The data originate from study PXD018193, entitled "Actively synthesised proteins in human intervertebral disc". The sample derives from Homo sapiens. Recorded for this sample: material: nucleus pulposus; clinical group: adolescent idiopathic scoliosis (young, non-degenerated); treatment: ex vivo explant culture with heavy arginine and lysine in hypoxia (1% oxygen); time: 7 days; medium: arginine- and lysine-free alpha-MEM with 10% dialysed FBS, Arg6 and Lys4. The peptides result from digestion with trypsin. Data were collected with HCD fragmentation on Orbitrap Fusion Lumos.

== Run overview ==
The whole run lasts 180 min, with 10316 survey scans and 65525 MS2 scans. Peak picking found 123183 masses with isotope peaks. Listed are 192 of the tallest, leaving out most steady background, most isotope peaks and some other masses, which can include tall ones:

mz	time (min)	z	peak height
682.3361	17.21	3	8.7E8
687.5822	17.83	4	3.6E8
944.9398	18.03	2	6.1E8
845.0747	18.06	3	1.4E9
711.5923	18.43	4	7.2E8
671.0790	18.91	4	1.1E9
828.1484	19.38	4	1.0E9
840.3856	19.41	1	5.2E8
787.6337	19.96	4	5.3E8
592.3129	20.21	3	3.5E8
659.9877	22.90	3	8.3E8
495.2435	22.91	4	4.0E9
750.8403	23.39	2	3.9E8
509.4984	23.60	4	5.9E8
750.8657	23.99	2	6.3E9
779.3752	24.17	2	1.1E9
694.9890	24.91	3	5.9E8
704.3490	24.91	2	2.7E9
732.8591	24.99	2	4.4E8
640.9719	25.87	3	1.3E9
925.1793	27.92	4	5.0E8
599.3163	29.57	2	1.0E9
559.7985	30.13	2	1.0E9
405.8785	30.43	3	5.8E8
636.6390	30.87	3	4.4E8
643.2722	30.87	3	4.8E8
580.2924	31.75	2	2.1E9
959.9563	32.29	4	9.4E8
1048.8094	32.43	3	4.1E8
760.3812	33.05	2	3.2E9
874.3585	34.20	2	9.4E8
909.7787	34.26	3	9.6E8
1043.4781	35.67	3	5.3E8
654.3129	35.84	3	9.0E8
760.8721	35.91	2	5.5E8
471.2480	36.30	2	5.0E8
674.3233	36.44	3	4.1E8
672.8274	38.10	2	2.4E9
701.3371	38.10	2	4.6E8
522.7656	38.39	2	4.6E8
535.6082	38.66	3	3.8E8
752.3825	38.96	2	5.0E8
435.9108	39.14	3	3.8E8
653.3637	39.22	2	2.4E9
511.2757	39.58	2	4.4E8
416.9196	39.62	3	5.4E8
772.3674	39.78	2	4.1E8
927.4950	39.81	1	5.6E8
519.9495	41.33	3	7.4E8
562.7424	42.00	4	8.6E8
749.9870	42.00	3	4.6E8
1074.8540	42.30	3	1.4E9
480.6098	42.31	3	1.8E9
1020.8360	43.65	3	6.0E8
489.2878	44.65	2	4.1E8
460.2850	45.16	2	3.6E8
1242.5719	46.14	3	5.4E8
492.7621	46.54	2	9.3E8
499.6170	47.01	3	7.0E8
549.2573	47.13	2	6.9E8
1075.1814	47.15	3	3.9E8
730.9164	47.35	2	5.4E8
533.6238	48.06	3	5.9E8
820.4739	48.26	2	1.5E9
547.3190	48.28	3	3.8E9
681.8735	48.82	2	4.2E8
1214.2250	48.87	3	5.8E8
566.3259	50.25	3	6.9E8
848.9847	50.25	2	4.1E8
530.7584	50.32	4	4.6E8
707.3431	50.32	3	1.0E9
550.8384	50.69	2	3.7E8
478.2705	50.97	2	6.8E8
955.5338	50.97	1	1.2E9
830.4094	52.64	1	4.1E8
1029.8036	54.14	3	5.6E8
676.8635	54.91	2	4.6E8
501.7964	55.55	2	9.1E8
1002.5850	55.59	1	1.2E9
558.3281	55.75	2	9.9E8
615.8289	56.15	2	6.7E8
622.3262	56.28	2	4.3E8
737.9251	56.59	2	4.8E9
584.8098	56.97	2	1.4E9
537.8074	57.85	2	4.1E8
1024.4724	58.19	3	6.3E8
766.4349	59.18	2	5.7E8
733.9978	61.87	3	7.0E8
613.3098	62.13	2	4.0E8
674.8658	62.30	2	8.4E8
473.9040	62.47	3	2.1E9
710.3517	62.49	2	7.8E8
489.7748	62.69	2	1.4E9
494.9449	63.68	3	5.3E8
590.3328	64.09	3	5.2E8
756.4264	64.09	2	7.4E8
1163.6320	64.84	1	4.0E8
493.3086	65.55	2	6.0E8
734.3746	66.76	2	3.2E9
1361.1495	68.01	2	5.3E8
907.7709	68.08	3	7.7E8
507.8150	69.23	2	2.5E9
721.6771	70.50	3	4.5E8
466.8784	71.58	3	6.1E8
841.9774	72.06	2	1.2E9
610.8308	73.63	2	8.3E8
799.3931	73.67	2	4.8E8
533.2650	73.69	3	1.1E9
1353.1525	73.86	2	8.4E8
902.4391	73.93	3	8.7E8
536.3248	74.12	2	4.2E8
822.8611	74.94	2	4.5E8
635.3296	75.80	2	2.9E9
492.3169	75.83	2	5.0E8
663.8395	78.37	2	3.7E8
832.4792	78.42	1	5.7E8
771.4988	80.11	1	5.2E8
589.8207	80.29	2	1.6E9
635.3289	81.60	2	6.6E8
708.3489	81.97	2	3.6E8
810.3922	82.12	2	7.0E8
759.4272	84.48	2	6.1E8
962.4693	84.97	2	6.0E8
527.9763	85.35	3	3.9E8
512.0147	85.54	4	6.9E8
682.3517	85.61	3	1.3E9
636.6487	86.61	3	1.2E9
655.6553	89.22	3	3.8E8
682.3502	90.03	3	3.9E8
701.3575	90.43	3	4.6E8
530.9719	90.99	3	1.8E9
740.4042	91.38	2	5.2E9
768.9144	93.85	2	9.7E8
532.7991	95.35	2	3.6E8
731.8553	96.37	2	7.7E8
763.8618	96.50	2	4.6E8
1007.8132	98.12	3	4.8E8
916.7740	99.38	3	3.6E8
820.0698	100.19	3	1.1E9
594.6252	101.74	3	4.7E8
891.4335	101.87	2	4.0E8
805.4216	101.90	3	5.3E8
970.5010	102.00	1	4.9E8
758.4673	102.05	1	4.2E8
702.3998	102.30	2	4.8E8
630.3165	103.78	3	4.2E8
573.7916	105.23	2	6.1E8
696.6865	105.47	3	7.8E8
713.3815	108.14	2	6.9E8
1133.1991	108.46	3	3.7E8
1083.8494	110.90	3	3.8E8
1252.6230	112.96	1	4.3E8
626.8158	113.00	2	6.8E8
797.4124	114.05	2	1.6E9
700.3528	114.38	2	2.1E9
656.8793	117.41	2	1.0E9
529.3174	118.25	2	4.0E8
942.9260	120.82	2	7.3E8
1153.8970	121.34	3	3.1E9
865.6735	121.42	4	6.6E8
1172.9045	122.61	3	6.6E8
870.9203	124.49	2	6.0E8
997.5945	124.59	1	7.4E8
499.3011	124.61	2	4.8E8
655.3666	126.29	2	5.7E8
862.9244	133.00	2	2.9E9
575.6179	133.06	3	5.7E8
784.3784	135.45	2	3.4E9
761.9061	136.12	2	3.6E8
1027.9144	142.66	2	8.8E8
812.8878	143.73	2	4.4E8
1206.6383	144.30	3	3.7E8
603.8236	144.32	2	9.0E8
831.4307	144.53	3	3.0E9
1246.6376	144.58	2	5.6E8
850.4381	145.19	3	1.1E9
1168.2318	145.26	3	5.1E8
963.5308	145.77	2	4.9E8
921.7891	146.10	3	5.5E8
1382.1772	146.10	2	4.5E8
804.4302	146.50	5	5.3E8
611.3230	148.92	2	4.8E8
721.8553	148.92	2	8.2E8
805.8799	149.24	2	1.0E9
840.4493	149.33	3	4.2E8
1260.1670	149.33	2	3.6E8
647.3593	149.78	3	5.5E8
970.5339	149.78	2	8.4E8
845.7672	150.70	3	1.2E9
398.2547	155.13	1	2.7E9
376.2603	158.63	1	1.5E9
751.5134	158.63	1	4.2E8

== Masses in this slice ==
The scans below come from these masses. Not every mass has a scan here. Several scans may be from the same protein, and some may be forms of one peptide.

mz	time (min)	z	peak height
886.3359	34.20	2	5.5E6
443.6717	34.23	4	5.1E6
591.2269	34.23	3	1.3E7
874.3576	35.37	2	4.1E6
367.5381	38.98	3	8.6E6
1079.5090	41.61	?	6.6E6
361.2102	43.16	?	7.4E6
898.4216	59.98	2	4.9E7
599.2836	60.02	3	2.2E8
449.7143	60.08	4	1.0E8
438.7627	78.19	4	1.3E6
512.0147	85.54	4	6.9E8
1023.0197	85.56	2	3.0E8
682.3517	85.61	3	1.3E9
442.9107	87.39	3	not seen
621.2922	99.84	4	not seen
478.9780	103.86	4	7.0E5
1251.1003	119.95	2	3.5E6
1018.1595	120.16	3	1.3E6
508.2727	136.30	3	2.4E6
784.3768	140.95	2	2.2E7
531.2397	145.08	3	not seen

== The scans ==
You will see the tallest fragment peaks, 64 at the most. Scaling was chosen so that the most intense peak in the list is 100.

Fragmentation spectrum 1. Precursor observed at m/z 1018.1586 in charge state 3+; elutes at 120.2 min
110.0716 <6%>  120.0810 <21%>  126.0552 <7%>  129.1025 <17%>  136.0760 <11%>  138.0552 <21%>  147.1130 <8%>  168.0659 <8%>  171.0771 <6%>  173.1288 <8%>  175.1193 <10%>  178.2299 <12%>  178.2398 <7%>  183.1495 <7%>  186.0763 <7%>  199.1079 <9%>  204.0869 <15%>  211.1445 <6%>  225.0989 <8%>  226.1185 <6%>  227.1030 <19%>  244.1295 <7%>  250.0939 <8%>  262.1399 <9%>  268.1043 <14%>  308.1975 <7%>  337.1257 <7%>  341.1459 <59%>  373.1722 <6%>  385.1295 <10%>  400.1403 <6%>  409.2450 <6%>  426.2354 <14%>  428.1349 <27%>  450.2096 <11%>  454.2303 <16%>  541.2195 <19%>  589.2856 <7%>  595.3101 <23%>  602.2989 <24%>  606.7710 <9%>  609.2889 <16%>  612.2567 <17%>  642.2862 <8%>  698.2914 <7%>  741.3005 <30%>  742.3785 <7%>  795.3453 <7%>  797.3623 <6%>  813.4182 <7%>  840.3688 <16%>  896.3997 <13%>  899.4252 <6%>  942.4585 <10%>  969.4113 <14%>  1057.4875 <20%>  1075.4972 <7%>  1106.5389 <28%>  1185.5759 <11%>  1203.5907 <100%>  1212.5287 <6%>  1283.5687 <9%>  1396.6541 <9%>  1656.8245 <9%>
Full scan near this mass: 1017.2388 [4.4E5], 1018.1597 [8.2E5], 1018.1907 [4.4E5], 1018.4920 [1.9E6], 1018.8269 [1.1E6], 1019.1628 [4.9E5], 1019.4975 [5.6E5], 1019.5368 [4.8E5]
Labelled peaks: 1203.59: y11, 341.15: int(PEN), 741.30: b6, 1106.54: y10, 428.13: b3, 602.30: y11^2, 595.31: int(PPLTAD), 120.08: immonium F, 541.22: b4, 227.10: int(PE), 129.10: y1-18, 612.26: b5, 454.23: int(IPEN), 840.37: b7, 609.29: y5, 268.10: b2, 969.41: b8, 896.40: y8, 1185.58: y11-18, 1656.82: y15, 606.77: b10^2, 199.11: int(PE-28), 1283.57: b11, 262.14: y2, 1396.65: b12, 147.11: y1, 250.09: b2-18, 642.29: b11^2, 183.15: int(IP-28), 795.35: y7, 308.20: int(LPP), 244.13: y2-18, 1212.53: b10, 211.14: int(IP), 400.14: a3, 110.07: immonium H, 373.17: y3-18, 409.25: int(PPLT)
Shortlist:
- (carb)-SHC(cam)IAEVEKDAIPENLPPLTADFAEDK [90%]

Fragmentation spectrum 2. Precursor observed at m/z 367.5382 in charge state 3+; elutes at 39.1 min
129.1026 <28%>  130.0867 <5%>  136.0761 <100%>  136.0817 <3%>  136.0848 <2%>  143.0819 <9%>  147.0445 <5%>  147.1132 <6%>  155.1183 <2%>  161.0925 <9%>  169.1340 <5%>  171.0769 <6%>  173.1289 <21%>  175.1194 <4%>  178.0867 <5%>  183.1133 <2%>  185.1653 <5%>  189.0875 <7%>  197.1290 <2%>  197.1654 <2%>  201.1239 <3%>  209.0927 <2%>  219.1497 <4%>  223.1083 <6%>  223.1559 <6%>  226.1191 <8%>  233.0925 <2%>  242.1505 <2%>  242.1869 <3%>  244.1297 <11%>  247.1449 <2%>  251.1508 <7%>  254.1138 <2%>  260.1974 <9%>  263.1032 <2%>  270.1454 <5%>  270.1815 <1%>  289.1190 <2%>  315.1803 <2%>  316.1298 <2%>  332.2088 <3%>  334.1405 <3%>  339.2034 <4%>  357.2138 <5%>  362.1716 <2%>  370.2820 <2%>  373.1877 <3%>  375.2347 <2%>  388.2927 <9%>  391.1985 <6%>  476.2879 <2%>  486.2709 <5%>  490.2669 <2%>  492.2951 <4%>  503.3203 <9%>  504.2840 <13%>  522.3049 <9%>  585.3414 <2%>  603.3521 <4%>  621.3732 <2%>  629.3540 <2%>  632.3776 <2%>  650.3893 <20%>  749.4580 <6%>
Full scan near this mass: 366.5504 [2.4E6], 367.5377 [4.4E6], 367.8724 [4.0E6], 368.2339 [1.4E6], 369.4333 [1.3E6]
Labelled peaks: 136.08: immonium Y, 129.10: y1-18, 173.13: int(TV-28), 650.39: y5, 504.28: int(FDKL), 244.13: int(DK), 388.29: y3, 503.32: y4, 161.09: int(ST-28), 260.20: y2, 189.09: int(ST), 147.11: y1, 171.08: int(ST-18), 223.11: a2, 749.46: y6, 391.20: int(FDK), 130.09: y1-17, 357.21: int(DKL), 219.15: int(VF-28), 201.12: int(TV), 242.19: y2-18, 334.14: b3-18, 183.11: int(TV-18), 362.17: int(VFD), 247.14: int(VF), 263.10: int(FD), 632.38: y5-18, 375.23: y6^2, 233.09: b2-18, 370.28: y3-18, 490.27: int(VFDK)
Shortlist:
- YSTVFDKLK [99%]

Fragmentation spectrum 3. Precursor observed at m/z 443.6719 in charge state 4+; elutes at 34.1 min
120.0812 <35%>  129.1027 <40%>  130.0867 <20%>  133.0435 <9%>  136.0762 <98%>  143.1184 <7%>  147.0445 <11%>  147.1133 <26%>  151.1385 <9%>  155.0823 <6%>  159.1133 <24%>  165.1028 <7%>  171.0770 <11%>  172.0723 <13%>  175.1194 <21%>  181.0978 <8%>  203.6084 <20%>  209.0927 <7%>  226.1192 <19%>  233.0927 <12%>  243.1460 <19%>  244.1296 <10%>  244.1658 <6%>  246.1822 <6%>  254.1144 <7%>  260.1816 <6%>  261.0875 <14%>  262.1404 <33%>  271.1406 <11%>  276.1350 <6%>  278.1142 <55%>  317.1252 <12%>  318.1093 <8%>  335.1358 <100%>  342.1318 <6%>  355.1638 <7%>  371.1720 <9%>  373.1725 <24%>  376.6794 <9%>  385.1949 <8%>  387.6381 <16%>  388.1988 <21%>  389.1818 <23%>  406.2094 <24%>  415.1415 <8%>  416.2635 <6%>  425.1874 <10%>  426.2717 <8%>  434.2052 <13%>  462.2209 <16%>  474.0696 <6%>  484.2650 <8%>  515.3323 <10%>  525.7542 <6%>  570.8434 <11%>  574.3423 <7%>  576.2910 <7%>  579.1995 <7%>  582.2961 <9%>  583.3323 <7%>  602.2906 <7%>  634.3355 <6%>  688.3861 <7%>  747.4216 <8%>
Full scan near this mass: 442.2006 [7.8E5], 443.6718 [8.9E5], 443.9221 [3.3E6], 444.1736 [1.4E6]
Labelled peaks: 335.14: b3, 136.08: immonium Y, 278.11: b2, 129.10: y1-18, 120.08: immonium F, 262.14: y2, 147.11: y1, 406.21: a4, 130.09: y1-17, 387.64: y6^2, 261.09: b2-17, 434.21: b4, 172.07: int(NG), 317.13: b3-18, 271.14: int(NGV), 244.13: y2-18, 133.04: immonium C(cam), 415.14: y3, 318.11: b3-17, 276.14: int(FQ)
Shortlist:
- YNGVFQEC(cam)C(cam)QAEDK with an aluminium ion in place of three protons (+23.958 Da); the site is not settled [90%]

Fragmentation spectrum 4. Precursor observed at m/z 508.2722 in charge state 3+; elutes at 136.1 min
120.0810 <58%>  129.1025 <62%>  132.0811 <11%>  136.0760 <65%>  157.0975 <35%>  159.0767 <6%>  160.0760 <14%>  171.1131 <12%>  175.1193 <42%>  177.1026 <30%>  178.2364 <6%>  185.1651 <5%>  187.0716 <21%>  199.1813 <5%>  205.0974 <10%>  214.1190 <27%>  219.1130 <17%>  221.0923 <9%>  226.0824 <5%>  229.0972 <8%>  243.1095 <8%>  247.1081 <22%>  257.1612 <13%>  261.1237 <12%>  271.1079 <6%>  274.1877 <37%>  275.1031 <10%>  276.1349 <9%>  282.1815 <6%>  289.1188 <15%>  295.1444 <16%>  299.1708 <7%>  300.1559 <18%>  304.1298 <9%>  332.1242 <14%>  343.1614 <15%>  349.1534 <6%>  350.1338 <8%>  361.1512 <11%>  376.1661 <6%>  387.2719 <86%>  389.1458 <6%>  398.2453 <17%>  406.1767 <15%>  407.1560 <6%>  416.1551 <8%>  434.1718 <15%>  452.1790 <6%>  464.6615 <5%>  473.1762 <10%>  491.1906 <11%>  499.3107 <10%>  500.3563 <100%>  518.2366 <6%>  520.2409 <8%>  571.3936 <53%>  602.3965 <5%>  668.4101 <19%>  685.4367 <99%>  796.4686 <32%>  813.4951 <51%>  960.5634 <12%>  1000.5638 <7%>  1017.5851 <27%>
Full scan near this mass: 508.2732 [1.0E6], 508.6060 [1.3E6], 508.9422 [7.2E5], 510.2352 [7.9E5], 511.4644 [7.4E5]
Labelled peaks: 500.36: y4, 685.44: y6, 387.27: y3, 136.08: immonium Y, 129.10: a1, 120.08: immonium F, 571.39: y5, 813.50: y7, 175.12: y1, 274.19: y2, 157.10: b1, 796.47: y7-17, 177.10: int(GF-28), 1017.59: y9, 214.12: b2, 187.07: int(GE), 668.41: y6-17, 343.16: b3, 332.12: int(GEY-18), 257.16: y2-17, 960.56: y8, 205.10: int(GF), 221.09: int(YG), 276.13: int(FQ), 243.11: int(QN), 350.13: int(GEY), 299.17: int(NAL), 1000.56: y9-17, 159.08: int(GE-28), 407.16: int(GEYG)
Shortlist:
- (carb)-LGEYGFQNALIVR [85%]
- other [15%]

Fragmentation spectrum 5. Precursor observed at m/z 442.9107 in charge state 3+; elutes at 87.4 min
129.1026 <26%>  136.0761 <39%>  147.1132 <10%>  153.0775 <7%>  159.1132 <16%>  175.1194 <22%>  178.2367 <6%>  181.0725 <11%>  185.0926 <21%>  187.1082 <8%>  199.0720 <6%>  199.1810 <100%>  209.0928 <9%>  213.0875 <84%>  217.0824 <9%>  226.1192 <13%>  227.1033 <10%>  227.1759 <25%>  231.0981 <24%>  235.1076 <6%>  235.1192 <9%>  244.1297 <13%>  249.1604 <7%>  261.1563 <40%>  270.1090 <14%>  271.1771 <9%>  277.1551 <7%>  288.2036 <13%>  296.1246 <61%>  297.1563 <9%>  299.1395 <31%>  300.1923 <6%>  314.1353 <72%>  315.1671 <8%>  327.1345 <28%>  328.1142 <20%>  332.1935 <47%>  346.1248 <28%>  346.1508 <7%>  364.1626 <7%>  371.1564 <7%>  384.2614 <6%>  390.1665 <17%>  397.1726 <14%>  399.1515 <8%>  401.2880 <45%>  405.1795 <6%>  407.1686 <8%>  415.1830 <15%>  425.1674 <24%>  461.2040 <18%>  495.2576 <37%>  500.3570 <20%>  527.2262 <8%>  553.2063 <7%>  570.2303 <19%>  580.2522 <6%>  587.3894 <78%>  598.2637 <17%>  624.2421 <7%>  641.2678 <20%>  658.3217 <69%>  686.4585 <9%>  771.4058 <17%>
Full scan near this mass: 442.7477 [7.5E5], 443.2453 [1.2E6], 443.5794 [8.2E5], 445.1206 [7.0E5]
Labelled peaks: 587.39: y5, 401.29: y3, 136.08: immonium Y, 175.12: y1, 641.27: b5, 500.36: y4, 570.23: b4, 461.20: int(PEYA), 390.17: int(PEY), 288.20: y2, 181.07: b1, 271.18: y2-17, 686.46: y6, 407.17: b3, 153.08: a1, 405.18: b7-18^2, 300.19: int(SVL), 384.26: y3-17
Shortlist:
- (carb)-HPEYAVSVLLR [45%]
- other [55%]

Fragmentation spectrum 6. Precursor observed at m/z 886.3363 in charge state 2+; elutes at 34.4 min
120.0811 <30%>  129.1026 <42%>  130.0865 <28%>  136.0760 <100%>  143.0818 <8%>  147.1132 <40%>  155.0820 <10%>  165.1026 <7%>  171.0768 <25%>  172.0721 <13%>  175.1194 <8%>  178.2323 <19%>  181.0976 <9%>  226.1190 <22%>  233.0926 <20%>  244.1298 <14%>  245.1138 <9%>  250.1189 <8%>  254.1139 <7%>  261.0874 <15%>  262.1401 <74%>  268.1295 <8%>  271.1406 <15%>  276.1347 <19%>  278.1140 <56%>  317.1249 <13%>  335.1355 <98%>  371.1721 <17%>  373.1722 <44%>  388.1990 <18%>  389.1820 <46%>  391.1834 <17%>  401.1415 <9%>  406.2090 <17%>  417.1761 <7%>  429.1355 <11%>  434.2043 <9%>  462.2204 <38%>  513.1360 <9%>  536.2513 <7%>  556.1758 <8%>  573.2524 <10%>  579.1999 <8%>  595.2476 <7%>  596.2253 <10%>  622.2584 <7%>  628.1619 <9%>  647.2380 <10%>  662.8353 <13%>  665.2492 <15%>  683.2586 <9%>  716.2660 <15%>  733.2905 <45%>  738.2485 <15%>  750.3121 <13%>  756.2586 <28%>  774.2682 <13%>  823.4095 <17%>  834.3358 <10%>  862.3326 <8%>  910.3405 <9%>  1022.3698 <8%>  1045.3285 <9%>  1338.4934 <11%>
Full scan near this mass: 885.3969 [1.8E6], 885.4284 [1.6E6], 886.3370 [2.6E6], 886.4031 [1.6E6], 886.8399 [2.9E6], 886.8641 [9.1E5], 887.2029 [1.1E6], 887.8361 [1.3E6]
Same neutral mass as scan 3, at another charge and at about the same time. A modification may sit on another residue here, which would move the fragments between the two sites. Shared peaks include scan 3's b2, b3, b4, y1 and y2.
Labelled peaks: 136.08: immonium Y, 335.14: b3, 262.14: y2, 278.11: b2, 733.29: y6-17, 373.17: y3-18, 129.10: y1-18, 147.11: y1, 462.22: y4, 120.08: immonium F, 130.09: y1-17, 276.13: int(FQ), 406.21: a4, 391.18: y3, 271.14: int(NGV), 261.09: b2-17, 244.13: y2-18, 172.07: int(NG), 317.12: b3-18, 750.31: y6, 429.14: int(FQE(al)), 834.34: a7, 573.25: y5-17, 245.11: y2-17, 1045.33: y8-18, 910.34: y7, 434.20: b4, 862.33: b7, 250.12: a2, 1022.37: b8, 417.18: b4-17
Shortlist:
- YNGVFQEC(cam)C(cam)QAEDK, carrying an aluminium ion in place of three protons (+23.958 Da) at an undetermined site [90%]

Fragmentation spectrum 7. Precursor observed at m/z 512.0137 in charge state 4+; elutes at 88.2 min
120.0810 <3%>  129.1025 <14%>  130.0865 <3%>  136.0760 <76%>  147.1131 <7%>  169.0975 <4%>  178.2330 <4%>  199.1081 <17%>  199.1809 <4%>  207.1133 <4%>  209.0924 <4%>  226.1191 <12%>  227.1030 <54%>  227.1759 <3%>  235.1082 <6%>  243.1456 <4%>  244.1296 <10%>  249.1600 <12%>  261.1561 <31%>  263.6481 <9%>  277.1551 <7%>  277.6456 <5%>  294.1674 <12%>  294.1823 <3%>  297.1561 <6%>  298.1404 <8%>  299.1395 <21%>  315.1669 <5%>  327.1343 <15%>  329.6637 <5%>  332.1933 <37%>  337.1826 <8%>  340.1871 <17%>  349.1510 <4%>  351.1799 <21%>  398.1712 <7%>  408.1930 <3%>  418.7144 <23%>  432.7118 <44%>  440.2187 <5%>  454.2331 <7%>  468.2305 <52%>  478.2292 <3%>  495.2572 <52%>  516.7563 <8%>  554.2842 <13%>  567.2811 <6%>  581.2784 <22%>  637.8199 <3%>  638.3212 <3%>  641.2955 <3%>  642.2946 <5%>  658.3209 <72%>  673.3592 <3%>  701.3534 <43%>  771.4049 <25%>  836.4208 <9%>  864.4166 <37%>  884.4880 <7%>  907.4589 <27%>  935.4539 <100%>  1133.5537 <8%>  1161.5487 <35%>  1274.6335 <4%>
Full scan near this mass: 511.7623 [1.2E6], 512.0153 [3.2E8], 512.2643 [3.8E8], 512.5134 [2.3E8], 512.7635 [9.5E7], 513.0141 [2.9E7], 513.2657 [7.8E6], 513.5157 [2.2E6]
Labelled peaks: 935.45: b7, 136.08: immonium Y, 658.32: y5, 227.10: int(PE), 495.26: y4, 468.23: b7^2, 432.71: b6^2, 701.35: b5, 864.42: b6, 332.19: y3, 1161.55: b9, 261.16: y2, 907.46: a7, 771.40: y6, 581.28: b9^2, 299.14: int(YY-28), 351.18: b5^2, 199.11: int(PE-28), 340.19: int(PEL), 327.13: int(YY), 129.10: y1-18, 554.28: b4, 294.17: b2, 249.16: int(LY-28), 244.13: y2-17, 836.42: a6, 298.14: int(APE), 1133.55: a9, 516.76: b8^2, 277.16: int(LY), 147.11: y1, 884.49: y7, 398.17: int(YYA), 235.11: int(YA), 315.17: y3-17, 277.65: b4^2, 440.22: int(LYY), 329.66: y5^2, 642.29: int(PYFYA), 207.11: int(YA-28), 1274.63: b10, 199.18: int(LL-28), 169.10: int(AP), 349.15: int(YAN), 243.15: y2-18, 209.09: int(PE-18), 638.32: b10^2 iso1, 637.82: b10^2, 673.36: a5, 130.09: y1-17, 641.30: y5-17, 120.08: immonium F, 227.18: int(LL), 408.19: int(PYF), 478.23: y4-17
Shortlist:
- RHPYFYAPELLYYANK [99%]

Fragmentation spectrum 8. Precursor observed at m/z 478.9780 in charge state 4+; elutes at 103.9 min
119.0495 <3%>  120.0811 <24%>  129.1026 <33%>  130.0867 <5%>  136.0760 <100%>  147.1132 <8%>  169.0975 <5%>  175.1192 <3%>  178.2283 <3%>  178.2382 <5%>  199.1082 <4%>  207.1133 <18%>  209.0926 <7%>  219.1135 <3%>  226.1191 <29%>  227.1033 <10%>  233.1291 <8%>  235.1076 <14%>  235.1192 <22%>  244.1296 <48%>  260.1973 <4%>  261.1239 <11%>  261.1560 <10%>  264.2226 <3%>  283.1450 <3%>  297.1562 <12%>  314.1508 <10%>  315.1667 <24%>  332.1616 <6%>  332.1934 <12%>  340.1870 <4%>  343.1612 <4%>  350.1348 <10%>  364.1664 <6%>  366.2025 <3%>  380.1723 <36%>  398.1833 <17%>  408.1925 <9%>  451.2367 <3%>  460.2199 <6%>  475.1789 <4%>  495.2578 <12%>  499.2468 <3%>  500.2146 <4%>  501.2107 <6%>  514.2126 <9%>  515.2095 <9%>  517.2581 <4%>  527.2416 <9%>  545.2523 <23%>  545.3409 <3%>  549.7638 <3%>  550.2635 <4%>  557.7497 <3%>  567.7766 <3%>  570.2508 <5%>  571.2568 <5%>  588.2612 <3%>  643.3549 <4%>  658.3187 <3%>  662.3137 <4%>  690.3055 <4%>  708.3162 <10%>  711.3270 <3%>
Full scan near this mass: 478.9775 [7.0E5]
Compared with scan 7, the neutral mass is about 132.14 Da lighter. The peaks in common include that scan's y1, y2, y3, y4 and y5. Shifted by that mass, divided by the ion's charge: scan 7's b9^2 to 515.21 (b8^2 here).
Labelled peaks: 136.08: immonium Y, 244.13: y2-17, 380.17: b3-18, 129.10: y1-18, 315.17: y3-17, 120.08: immonium F, 545.25: b4, 235.12: b2, 207.11: int(YA-28), 398.18: b3, 235.11: int(YA), 332.19: y3, 495.26: y4, 261.12: int(PY), 261.16: y2, 708.32: b5, 515.21: b8^2, 408.19: int(PYF), 527.24: b4-18, 233.13: int(PY-28), 147.11: y1, 332.16: int(YAP), 130.09: y1-17, 169.10: int(AP), 571.26: int(PYFY), 690.31: b5-18, 517.26: a4, 567.78: y9^2, 658.32: y5
Shortlist:
- HPYFYAPELLYYANK, carrying an aluminium ion in place of three protons (+23.958 Da) at an undetermined site [90%]

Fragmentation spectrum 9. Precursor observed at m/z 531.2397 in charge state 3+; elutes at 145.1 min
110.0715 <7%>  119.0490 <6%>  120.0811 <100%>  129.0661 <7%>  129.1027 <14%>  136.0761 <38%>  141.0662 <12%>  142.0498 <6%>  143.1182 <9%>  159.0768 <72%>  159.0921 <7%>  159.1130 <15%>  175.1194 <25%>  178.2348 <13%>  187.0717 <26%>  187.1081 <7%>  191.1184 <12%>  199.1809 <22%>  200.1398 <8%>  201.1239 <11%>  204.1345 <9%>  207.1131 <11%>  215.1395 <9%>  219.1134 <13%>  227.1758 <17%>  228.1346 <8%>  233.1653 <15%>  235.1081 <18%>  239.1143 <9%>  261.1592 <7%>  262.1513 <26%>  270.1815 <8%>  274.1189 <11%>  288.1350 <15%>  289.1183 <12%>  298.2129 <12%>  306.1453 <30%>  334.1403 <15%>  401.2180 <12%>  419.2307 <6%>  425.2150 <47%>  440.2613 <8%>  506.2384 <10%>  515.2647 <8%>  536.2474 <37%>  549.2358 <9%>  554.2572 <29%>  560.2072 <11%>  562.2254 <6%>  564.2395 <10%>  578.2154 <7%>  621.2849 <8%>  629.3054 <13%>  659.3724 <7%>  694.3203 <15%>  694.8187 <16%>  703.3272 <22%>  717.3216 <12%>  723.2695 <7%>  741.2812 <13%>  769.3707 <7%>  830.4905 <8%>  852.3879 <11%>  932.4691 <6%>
Labelled peaks: 120.08: immonium F, 159.08: a2, 425.22: y3, 136.08: immonium Y, 306.15: a3, 187.07: b2, 262.15: y2, 175.12: y1, 703.33: y11^2, 235.11: int(SF), 694.82: y11-18^2 iso1, 334.14: b3, 694.32: y11-18^2, 233.17: int(FL-28), 741.28: y5, 219.11: int(AF), 191.12: int(AF-28), 560.21: y4-18, 207.11: int(SF-28), 564.24: y9-18^2, 578.22: y4, 723.27: y5-18, 261.16: int(FL)
Shortlist:
- DAFLGSFLYEYSR plus an aluminium ion in place of three protons (+23.958 Da), site not determined [90%]

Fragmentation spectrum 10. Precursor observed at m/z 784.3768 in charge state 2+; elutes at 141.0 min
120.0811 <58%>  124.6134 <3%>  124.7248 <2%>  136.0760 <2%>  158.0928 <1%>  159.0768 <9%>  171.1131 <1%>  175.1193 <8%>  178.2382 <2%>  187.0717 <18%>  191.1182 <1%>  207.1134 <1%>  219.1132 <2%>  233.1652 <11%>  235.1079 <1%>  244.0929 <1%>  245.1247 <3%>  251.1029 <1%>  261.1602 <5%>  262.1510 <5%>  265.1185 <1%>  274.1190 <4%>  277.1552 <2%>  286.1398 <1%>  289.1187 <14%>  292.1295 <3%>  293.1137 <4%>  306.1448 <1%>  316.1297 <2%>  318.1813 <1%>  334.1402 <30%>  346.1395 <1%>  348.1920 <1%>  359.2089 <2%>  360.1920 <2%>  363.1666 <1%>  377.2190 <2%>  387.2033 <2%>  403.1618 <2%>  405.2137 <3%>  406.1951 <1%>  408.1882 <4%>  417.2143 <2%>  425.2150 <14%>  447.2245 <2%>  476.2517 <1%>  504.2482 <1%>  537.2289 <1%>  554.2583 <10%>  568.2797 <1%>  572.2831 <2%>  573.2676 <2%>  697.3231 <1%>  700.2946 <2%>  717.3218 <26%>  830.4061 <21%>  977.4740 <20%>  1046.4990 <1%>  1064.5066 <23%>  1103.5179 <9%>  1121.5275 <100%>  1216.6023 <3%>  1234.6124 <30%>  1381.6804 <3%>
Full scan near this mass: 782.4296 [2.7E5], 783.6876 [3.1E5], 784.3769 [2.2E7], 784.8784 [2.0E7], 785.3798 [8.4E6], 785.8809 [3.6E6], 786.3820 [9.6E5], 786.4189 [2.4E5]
Against scan 9, this peptide measures about 23.96 Da lighter. Shared peaks include that scan's b2, b3, y1, y2 and y3. Shifted by that mass: scan 9's y4 to 554.26, y5 to 717.32.
Labelled peaks: 1121.53: y9, 120.08: immonium F, 1234.61: y10, 334.14: b3, 717.32: y5, 1064.51: y8, 830.41: y6, 977.47: y7, 187.07: b2, 425.22: y3, 233.17: int(FL-28), 554.26: y4, 159.08: a2, 1103.52: y9-18, 175.12: y1, 261.16: int(FL), 262.15: y2, 408.19: y3-17, 274.12: int(GSF-18), 293.11: int(YE), 1216.60: y10-18, 405.21: int(FLGS), 1381.68: y11, 292.13: int(GSF), 245.12: y2-17, 700.29: y5-17, 136.08: immonium Y, 573.27: b6-18, 447.22: b4, 219.11: int(AF), 277.16: int(LY), 316.13: b3-18, 191.12: int(AF-28), 537.23: y4-17, 158.09: y1-17, 406.20: int(LYE), 504.25: b5, 1046.50: y8-18, 265.12: int(YE-28), 235.11: int(SF), 318.18: int(FLG), 348.19: int(SFL), 207.11: int(SF-28), 171.11: int(LG), 251.10: int(YS), 476.25: a5, 306.14: a3
Shortlist:
- DAFLGSFLYEYSR [99%]

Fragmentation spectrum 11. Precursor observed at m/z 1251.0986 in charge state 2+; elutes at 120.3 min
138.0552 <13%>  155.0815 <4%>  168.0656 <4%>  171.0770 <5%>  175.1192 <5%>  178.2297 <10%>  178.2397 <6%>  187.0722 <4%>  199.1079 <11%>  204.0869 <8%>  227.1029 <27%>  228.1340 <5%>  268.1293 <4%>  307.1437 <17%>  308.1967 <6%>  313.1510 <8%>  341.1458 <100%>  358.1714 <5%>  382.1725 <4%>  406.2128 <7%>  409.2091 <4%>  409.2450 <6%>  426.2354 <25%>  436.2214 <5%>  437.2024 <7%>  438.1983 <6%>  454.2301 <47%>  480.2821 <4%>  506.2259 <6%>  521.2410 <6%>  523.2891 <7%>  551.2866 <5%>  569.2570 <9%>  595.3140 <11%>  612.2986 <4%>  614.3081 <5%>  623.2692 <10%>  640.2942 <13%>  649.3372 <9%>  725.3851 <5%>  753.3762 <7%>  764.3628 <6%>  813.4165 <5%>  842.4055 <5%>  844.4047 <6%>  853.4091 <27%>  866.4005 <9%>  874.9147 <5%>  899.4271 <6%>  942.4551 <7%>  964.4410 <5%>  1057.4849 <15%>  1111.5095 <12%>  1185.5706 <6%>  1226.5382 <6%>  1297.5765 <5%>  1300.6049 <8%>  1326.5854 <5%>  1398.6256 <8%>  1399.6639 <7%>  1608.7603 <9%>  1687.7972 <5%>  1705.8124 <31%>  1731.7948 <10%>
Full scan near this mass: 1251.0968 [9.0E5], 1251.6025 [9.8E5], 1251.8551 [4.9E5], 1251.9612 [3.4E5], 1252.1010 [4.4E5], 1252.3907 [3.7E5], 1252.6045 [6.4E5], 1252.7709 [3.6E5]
Labelled peaks: no ion series assigned
Shortlist: no confident match

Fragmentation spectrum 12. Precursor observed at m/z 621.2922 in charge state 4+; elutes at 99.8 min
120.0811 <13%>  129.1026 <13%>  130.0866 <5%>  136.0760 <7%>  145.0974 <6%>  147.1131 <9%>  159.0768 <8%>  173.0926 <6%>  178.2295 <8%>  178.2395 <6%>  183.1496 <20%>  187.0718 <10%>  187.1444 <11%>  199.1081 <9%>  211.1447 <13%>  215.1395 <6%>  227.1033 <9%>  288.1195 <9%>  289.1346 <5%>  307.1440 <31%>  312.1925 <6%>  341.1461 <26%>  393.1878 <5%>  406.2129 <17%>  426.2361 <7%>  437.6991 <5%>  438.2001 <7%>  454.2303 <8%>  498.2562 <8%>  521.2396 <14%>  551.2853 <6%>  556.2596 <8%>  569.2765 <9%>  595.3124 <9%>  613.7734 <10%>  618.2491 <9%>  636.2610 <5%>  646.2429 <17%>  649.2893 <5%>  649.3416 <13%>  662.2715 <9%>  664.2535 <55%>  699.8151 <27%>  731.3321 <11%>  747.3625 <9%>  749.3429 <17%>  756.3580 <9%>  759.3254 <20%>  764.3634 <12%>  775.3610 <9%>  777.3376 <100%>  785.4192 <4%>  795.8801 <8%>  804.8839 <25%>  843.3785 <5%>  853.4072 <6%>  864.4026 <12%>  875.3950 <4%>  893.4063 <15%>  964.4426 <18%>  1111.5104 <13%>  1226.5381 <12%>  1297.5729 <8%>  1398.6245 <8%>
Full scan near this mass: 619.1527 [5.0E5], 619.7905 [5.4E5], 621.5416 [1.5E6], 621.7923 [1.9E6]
Labelled peaks: 777.34: b7, 664.25: b6, 307.14: y2, 699.82: y12^2, 804.88: y14^2, 759.33: b7-18, 183.15: int(IP-28), 964.44: y8, 406.21: y3, 646.24: b6-18, 749.34: a7, 893.41: y7, 521.24: y4, 649.34: y5, 1111.51: y9, 129.10: y1-18, 211.14: int(IP), 120.08: immonium F, 764.36: y6, 1226.54: y10, 187.14: int(LT-28), 187.07: b2, 613.77: y10^2, 569.28: y15^3, 288.12: int(TAD), 147.11: y1, 595.31: int(PPLTAD), 756.36: y13^2, 1398.62: y12, 556.26: y9^2, 159.08: a2, 498.26: int(PLTAD), 795.88: y14-18^2, 1297.57: y11, 438.20: y7-18^2, 853.41: y15^2, 312.19: int(PLT), 215.14: int(LT), 173.09: int(TA), 145.10: int(TA-28), 636.26: a6, 649.29: y11^2, 130.09: y1-17, 289.13: y2-18, 875.40: y7-18
Shortlist:
- DAIPENLPPLTADFAEDKDVC(cam)K with an aluminium ion in place of three protons (+23.958 Da) (unlocalised) [90%]

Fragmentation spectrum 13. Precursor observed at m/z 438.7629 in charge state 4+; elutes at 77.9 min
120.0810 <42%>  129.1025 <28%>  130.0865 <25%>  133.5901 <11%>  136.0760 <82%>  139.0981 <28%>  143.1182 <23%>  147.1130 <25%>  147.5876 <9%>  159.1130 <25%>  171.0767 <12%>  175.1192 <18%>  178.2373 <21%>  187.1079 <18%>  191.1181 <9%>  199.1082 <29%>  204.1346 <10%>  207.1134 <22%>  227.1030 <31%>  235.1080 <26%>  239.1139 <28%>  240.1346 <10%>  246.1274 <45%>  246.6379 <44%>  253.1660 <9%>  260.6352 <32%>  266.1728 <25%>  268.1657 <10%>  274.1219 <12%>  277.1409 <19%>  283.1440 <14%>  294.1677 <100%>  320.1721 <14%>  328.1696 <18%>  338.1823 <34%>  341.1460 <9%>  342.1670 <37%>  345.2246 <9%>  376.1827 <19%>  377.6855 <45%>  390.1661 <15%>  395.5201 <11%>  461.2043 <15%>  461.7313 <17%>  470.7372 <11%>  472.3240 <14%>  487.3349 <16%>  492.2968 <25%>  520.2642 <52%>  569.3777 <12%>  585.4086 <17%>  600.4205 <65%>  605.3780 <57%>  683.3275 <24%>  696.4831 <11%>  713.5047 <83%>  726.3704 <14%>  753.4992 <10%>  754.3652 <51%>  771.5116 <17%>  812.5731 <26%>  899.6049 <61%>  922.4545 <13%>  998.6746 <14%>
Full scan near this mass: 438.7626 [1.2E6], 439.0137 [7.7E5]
Labelled peaks: 294.17: b2, 713.50: y6, 136.08: immonium Y, 600.42: y5, 899.60: y8, 520.26: b4, 754.37: b6, 377.69: b6^2, 342.17: b5^2, 260.64: b4^2, 227.10: int(PE), 199.11: int(PE-28), 129.10: y1-18, 235.11: int(YA), 812.57: y7, 130.09: y1-17, 147.11: y1, 266.17: a2, 683.33: b5, 207.11: int(YA-28), 277.14: b2-17, 187.11: b3-18^2, 461.73: b8-18^2, 487.33: y4, 390.17: int(PEY), 461.20: int(PEYA), 726.37: a6, 998.67: y9, 922.45: b8-18, 470.74: b8^2, 696.48: y6-17, 147.59: b2^2
Shortlist:
- RHPEYAVSVLLRLAK [99%]

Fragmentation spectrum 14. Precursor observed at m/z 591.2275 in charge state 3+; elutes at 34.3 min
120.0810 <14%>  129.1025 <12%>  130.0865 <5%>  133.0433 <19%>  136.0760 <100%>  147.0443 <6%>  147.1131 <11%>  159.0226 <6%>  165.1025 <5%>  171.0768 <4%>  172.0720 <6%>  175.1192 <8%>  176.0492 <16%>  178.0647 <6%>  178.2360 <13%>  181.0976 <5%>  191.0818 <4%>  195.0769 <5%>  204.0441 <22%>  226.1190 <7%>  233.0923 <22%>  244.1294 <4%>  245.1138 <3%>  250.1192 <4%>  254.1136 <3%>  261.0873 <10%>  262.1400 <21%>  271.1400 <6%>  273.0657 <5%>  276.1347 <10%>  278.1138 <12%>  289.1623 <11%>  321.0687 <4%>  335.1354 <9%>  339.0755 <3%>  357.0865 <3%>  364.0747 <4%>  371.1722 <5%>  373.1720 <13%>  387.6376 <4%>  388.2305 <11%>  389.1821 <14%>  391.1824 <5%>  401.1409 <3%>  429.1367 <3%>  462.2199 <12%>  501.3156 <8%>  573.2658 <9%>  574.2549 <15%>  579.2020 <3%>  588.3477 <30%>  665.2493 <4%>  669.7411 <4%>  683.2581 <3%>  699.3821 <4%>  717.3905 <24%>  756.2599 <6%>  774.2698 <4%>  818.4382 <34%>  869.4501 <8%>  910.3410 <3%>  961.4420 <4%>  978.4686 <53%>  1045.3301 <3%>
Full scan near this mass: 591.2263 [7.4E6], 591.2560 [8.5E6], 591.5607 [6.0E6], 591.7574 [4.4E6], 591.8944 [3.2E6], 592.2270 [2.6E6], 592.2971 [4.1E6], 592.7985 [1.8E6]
The same neutral mass as scan 3, at another charge and at about the same time. A modification may sit on another residue here, which would move the fragments between the two sites. Recurring here: scan 3's b2, b3, y1 and y2.
Labelled peaks: 136.08: immonium Y, 262.14: y2, 133.04: immonium C(cam), 120.08: immonium F, 373.17: y3-18, 278.11: b2, 462.22: y4, 129.10: y1-18, 147.11: y1, 261.09: b2-17, 335.14: b3, 271.14: int(NGV), 391.18: y3, 130.09: y1-17, 250.12: a2, 669.74: y10^2, 244.13: y2-18, 1045.33: y8-18, 429.14: int(FQE(al)), 910.34: y7, 245.11: y2-17
Shortlist:
- YNGVFQEC(cam)C(cam)QAEDK with an aluminium ion in place of three protons (+23.958 Da); the site is not settled [90%]

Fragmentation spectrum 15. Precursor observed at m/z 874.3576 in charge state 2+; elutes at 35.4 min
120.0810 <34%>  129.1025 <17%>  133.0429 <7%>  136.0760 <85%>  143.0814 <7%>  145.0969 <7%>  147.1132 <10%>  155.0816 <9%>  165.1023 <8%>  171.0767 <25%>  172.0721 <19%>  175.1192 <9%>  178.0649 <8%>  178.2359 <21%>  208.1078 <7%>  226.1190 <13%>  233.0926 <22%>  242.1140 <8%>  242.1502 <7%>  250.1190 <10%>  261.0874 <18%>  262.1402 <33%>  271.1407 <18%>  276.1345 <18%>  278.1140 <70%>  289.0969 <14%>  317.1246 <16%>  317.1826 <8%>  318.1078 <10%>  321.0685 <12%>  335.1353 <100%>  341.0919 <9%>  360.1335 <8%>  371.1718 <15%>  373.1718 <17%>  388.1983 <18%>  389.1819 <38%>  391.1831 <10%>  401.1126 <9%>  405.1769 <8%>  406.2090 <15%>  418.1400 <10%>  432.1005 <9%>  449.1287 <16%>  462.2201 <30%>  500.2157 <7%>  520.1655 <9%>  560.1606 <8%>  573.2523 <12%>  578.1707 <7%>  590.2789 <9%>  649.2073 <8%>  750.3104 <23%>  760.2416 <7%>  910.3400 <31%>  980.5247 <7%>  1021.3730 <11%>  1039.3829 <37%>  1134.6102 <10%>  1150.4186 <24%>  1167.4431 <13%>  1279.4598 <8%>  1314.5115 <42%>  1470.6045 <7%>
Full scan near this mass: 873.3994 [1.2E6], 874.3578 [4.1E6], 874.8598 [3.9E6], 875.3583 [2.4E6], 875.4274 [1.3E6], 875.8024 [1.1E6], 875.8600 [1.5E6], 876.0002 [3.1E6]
Compared with scan 6, this peptide measures about 23.96 Da lighter. Shared peaks include that scan's b2, b3, y1, y2, y3, y4, y6 and y7.
Labelled peaks: 335.14: b3, 136.08: immonium Y, 278.11: b2, 1314.51: y10, 1039.38: y8, 120.08: immonium F, 262.14: y2, 910.34: y7, 462.22: y4, 1150.42: y9-17, 750.31: y6, 172.07: int(NG), 271.14: int(NGV), 261.09: b2-17, 276.13: int(FQ), 373.17: y3-18, 129.10: y1-18, 449.13: int(C(cam)C(cam)Q), 317.12: b3-18, 289.10: int(C(cam)Q), 1167.44: y9, 321.07: int(C(cam)C(cam)), 573.25: y5-17, 1021.37: y8-18, 147.11: y1, 391.18: y3, 318.11: b3-17, 418.14: int(QEC(cam)), 250.12: a2, 590.28: y5, 520.17: int(C(cam)C(cam)QA), 405.18: int(FQE), 360.13: int(C(cam)QA), 1470.60: y12, 133.04: immonium C(cam), 578.17: int(QEC(cam)C(cam))
Shortlist:
- YNGVFQEC(cam)C(cam)QAEDK [99%]

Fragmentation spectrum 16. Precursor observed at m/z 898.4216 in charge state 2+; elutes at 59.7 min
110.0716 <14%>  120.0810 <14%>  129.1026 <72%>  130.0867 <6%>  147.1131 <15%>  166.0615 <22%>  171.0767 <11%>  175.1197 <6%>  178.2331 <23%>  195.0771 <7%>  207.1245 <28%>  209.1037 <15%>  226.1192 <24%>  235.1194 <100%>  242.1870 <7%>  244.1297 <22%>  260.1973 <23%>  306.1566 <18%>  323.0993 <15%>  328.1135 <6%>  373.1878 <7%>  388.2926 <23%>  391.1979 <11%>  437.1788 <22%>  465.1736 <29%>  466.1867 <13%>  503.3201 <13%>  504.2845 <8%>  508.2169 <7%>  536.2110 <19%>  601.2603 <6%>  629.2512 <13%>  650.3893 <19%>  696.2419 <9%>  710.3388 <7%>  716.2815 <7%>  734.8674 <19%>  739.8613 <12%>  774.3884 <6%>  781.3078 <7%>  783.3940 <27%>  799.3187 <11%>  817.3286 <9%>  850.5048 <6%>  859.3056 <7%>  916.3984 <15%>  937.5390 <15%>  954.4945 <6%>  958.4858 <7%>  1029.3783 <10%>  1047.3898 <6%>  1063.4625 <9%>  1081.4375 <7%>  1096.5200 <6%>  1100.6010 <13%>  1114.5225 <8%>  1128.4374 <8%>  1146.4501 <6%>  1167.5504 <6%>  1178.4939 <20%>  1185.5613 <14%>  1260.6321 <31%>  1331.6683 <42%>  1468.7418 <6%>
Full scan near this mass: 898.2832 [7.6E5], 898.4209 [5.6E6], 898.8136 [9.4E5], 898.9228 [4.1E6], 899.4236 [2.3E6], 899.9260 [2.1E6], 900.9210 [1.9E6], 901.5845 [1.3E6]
Against scan 2, the neutral mass is about 695.24 Da heavier. Recurring here: scan 2's y1, y2, y3, y4 and y5.
Labelled peaks: 129.10: y1-18, 1331.67: y11, 1260.63: y10, 465.17: b4, 783.39: y13^2, 388.29: y3, 260.20: y2, 437.18: a4, 734.87: y12^2, 650.39: y5, 536.21: b5, 306.16: int(PHA), 147.11: y1, 937.54: y8, 110.07: immonium H, 120.08: immonium F, 629.25: int(PHAC(cam)Y), 466.19: int(PHAC(cam)), 1100.60: y9, 503.32: y4, 391.20: int(FDK), 1029.38: b9-18, 696.24: b6, 504.28: int(FDKL), 1128.44: b10-18, 242.19: y2-18, 716.28: int(PHAC(cam)YS), 859.31: b7, 508.22: a5, 130.09: y1-17, 850.50: y7, 774.39: y13-18^2, 328.11: b3, 1146.45: b10, 1047.39: b9
Shortlist:
- DDPHAC(cam)YSTVFDKLK [99%]

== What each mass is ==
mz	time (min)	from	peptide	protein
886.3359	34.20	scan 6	YNGVFQEC(cam)C(cam)QAEDK and an aluminium ion in place of three protons (+23.958 Da), position not fixed by the fragments	ALB of Bos taurus, a contaminant
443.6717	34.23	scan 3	YNGVFQEC(cam)C(cam)QAEDK plus an aluminium ion in place of three protons (+23.958 Da), site not determined	ALB of Bos taurus, a contaminant
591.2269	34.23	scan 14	YNGVFQEC(cam)C(cam)QAEDK and an aluminium ion in place of three protons (+23.958 Da), position not fixed by the fragments	ALB of Bos taurus, a contaminant
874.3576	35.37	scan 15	YNGVFQEC(cam)C(cam)QAEDK	ALB of Bos taurus, a contaminant
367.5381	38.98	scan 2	YSTVFDKLK	ALB of Bos taurus, a contaminant
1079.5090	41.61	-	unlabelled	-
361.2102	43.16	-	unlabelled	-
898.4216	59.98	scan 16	DDPHAC(cam)YSTVFDKLK	ALB of Bos taurus, a contaminant
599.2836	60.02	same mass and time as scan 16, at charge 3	DDPHAC(cam)YSTVFDKLK	ALB of Bos taurus, a contaminant
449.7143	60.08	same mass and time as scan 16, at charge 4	DDPHAC(cam)YSTVFDKLK	ALB of Bos taurus, a contaminant
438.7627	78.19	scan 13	RHPEYAVSVLLRLAK	ALB of Bos taurus, a contaminant
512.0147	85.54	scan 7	RHPYFYAPELLYYANK	ALB of Bos taurus, a contaminant
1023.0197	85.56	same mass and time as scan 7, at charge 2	RHPYFYAPELLYYANK	ALB of Bos taurus, a contaminant
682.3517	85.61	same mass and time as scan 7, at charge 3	RHPYFYAPELLYYANK	ALB of Bos taurus, a contaminant
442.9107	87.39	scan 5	(carb)-HPEYAVSVLLR (only a guess)	ALB of Bos taurus, a contaminant, if the peptide is right
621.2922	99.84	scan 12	DAIPENLPPLTADFAEDKDVC(cam)K and an aluminium ion in place of three protons (+23.958 Da), position not fixed by the fragments	ALB of Bos taurus, a contaminant
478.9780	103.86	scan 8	HPYFYAPELLYYANK, carrying an aluminium ion in place of three protons (+23.958 Da) at an undetermined site	ALB of Bos taurus, a contaminant
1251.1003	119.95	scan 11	unlabelled	-
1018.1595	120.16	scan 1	(carb)-SHC(cam)IAEVEKDAIPENLPPLTADFAEDK	ALB of Bos taurus, a contaminant
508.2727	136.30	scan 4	(carb)-LGEYGFQNALIVR	ALB of Bos taurus, a contaminant
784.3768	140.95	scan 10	DAFLGSFLYEYSR	ALB of Bos taurus, a contaminant
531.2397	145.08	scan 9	DAFLGSFLYEYSR and an aluminium ion in place of three protons (+23.958 Da), position not fixed by the fragments	ALB of Bos taurus, a contaminant

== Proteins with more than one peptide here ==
- Scans 1, 2, 3, 4, 6, 7, 8, 9, 10, 12, 13, 14, 15 and 16: 10 peptides of Albumin (ALB, P02769, Bos taurus), a common contaminant. These scans cover residues 168-197, 310-340, 347-374, 387-401 and 421-433 of its 607 residues. Scan 5 may belong here too.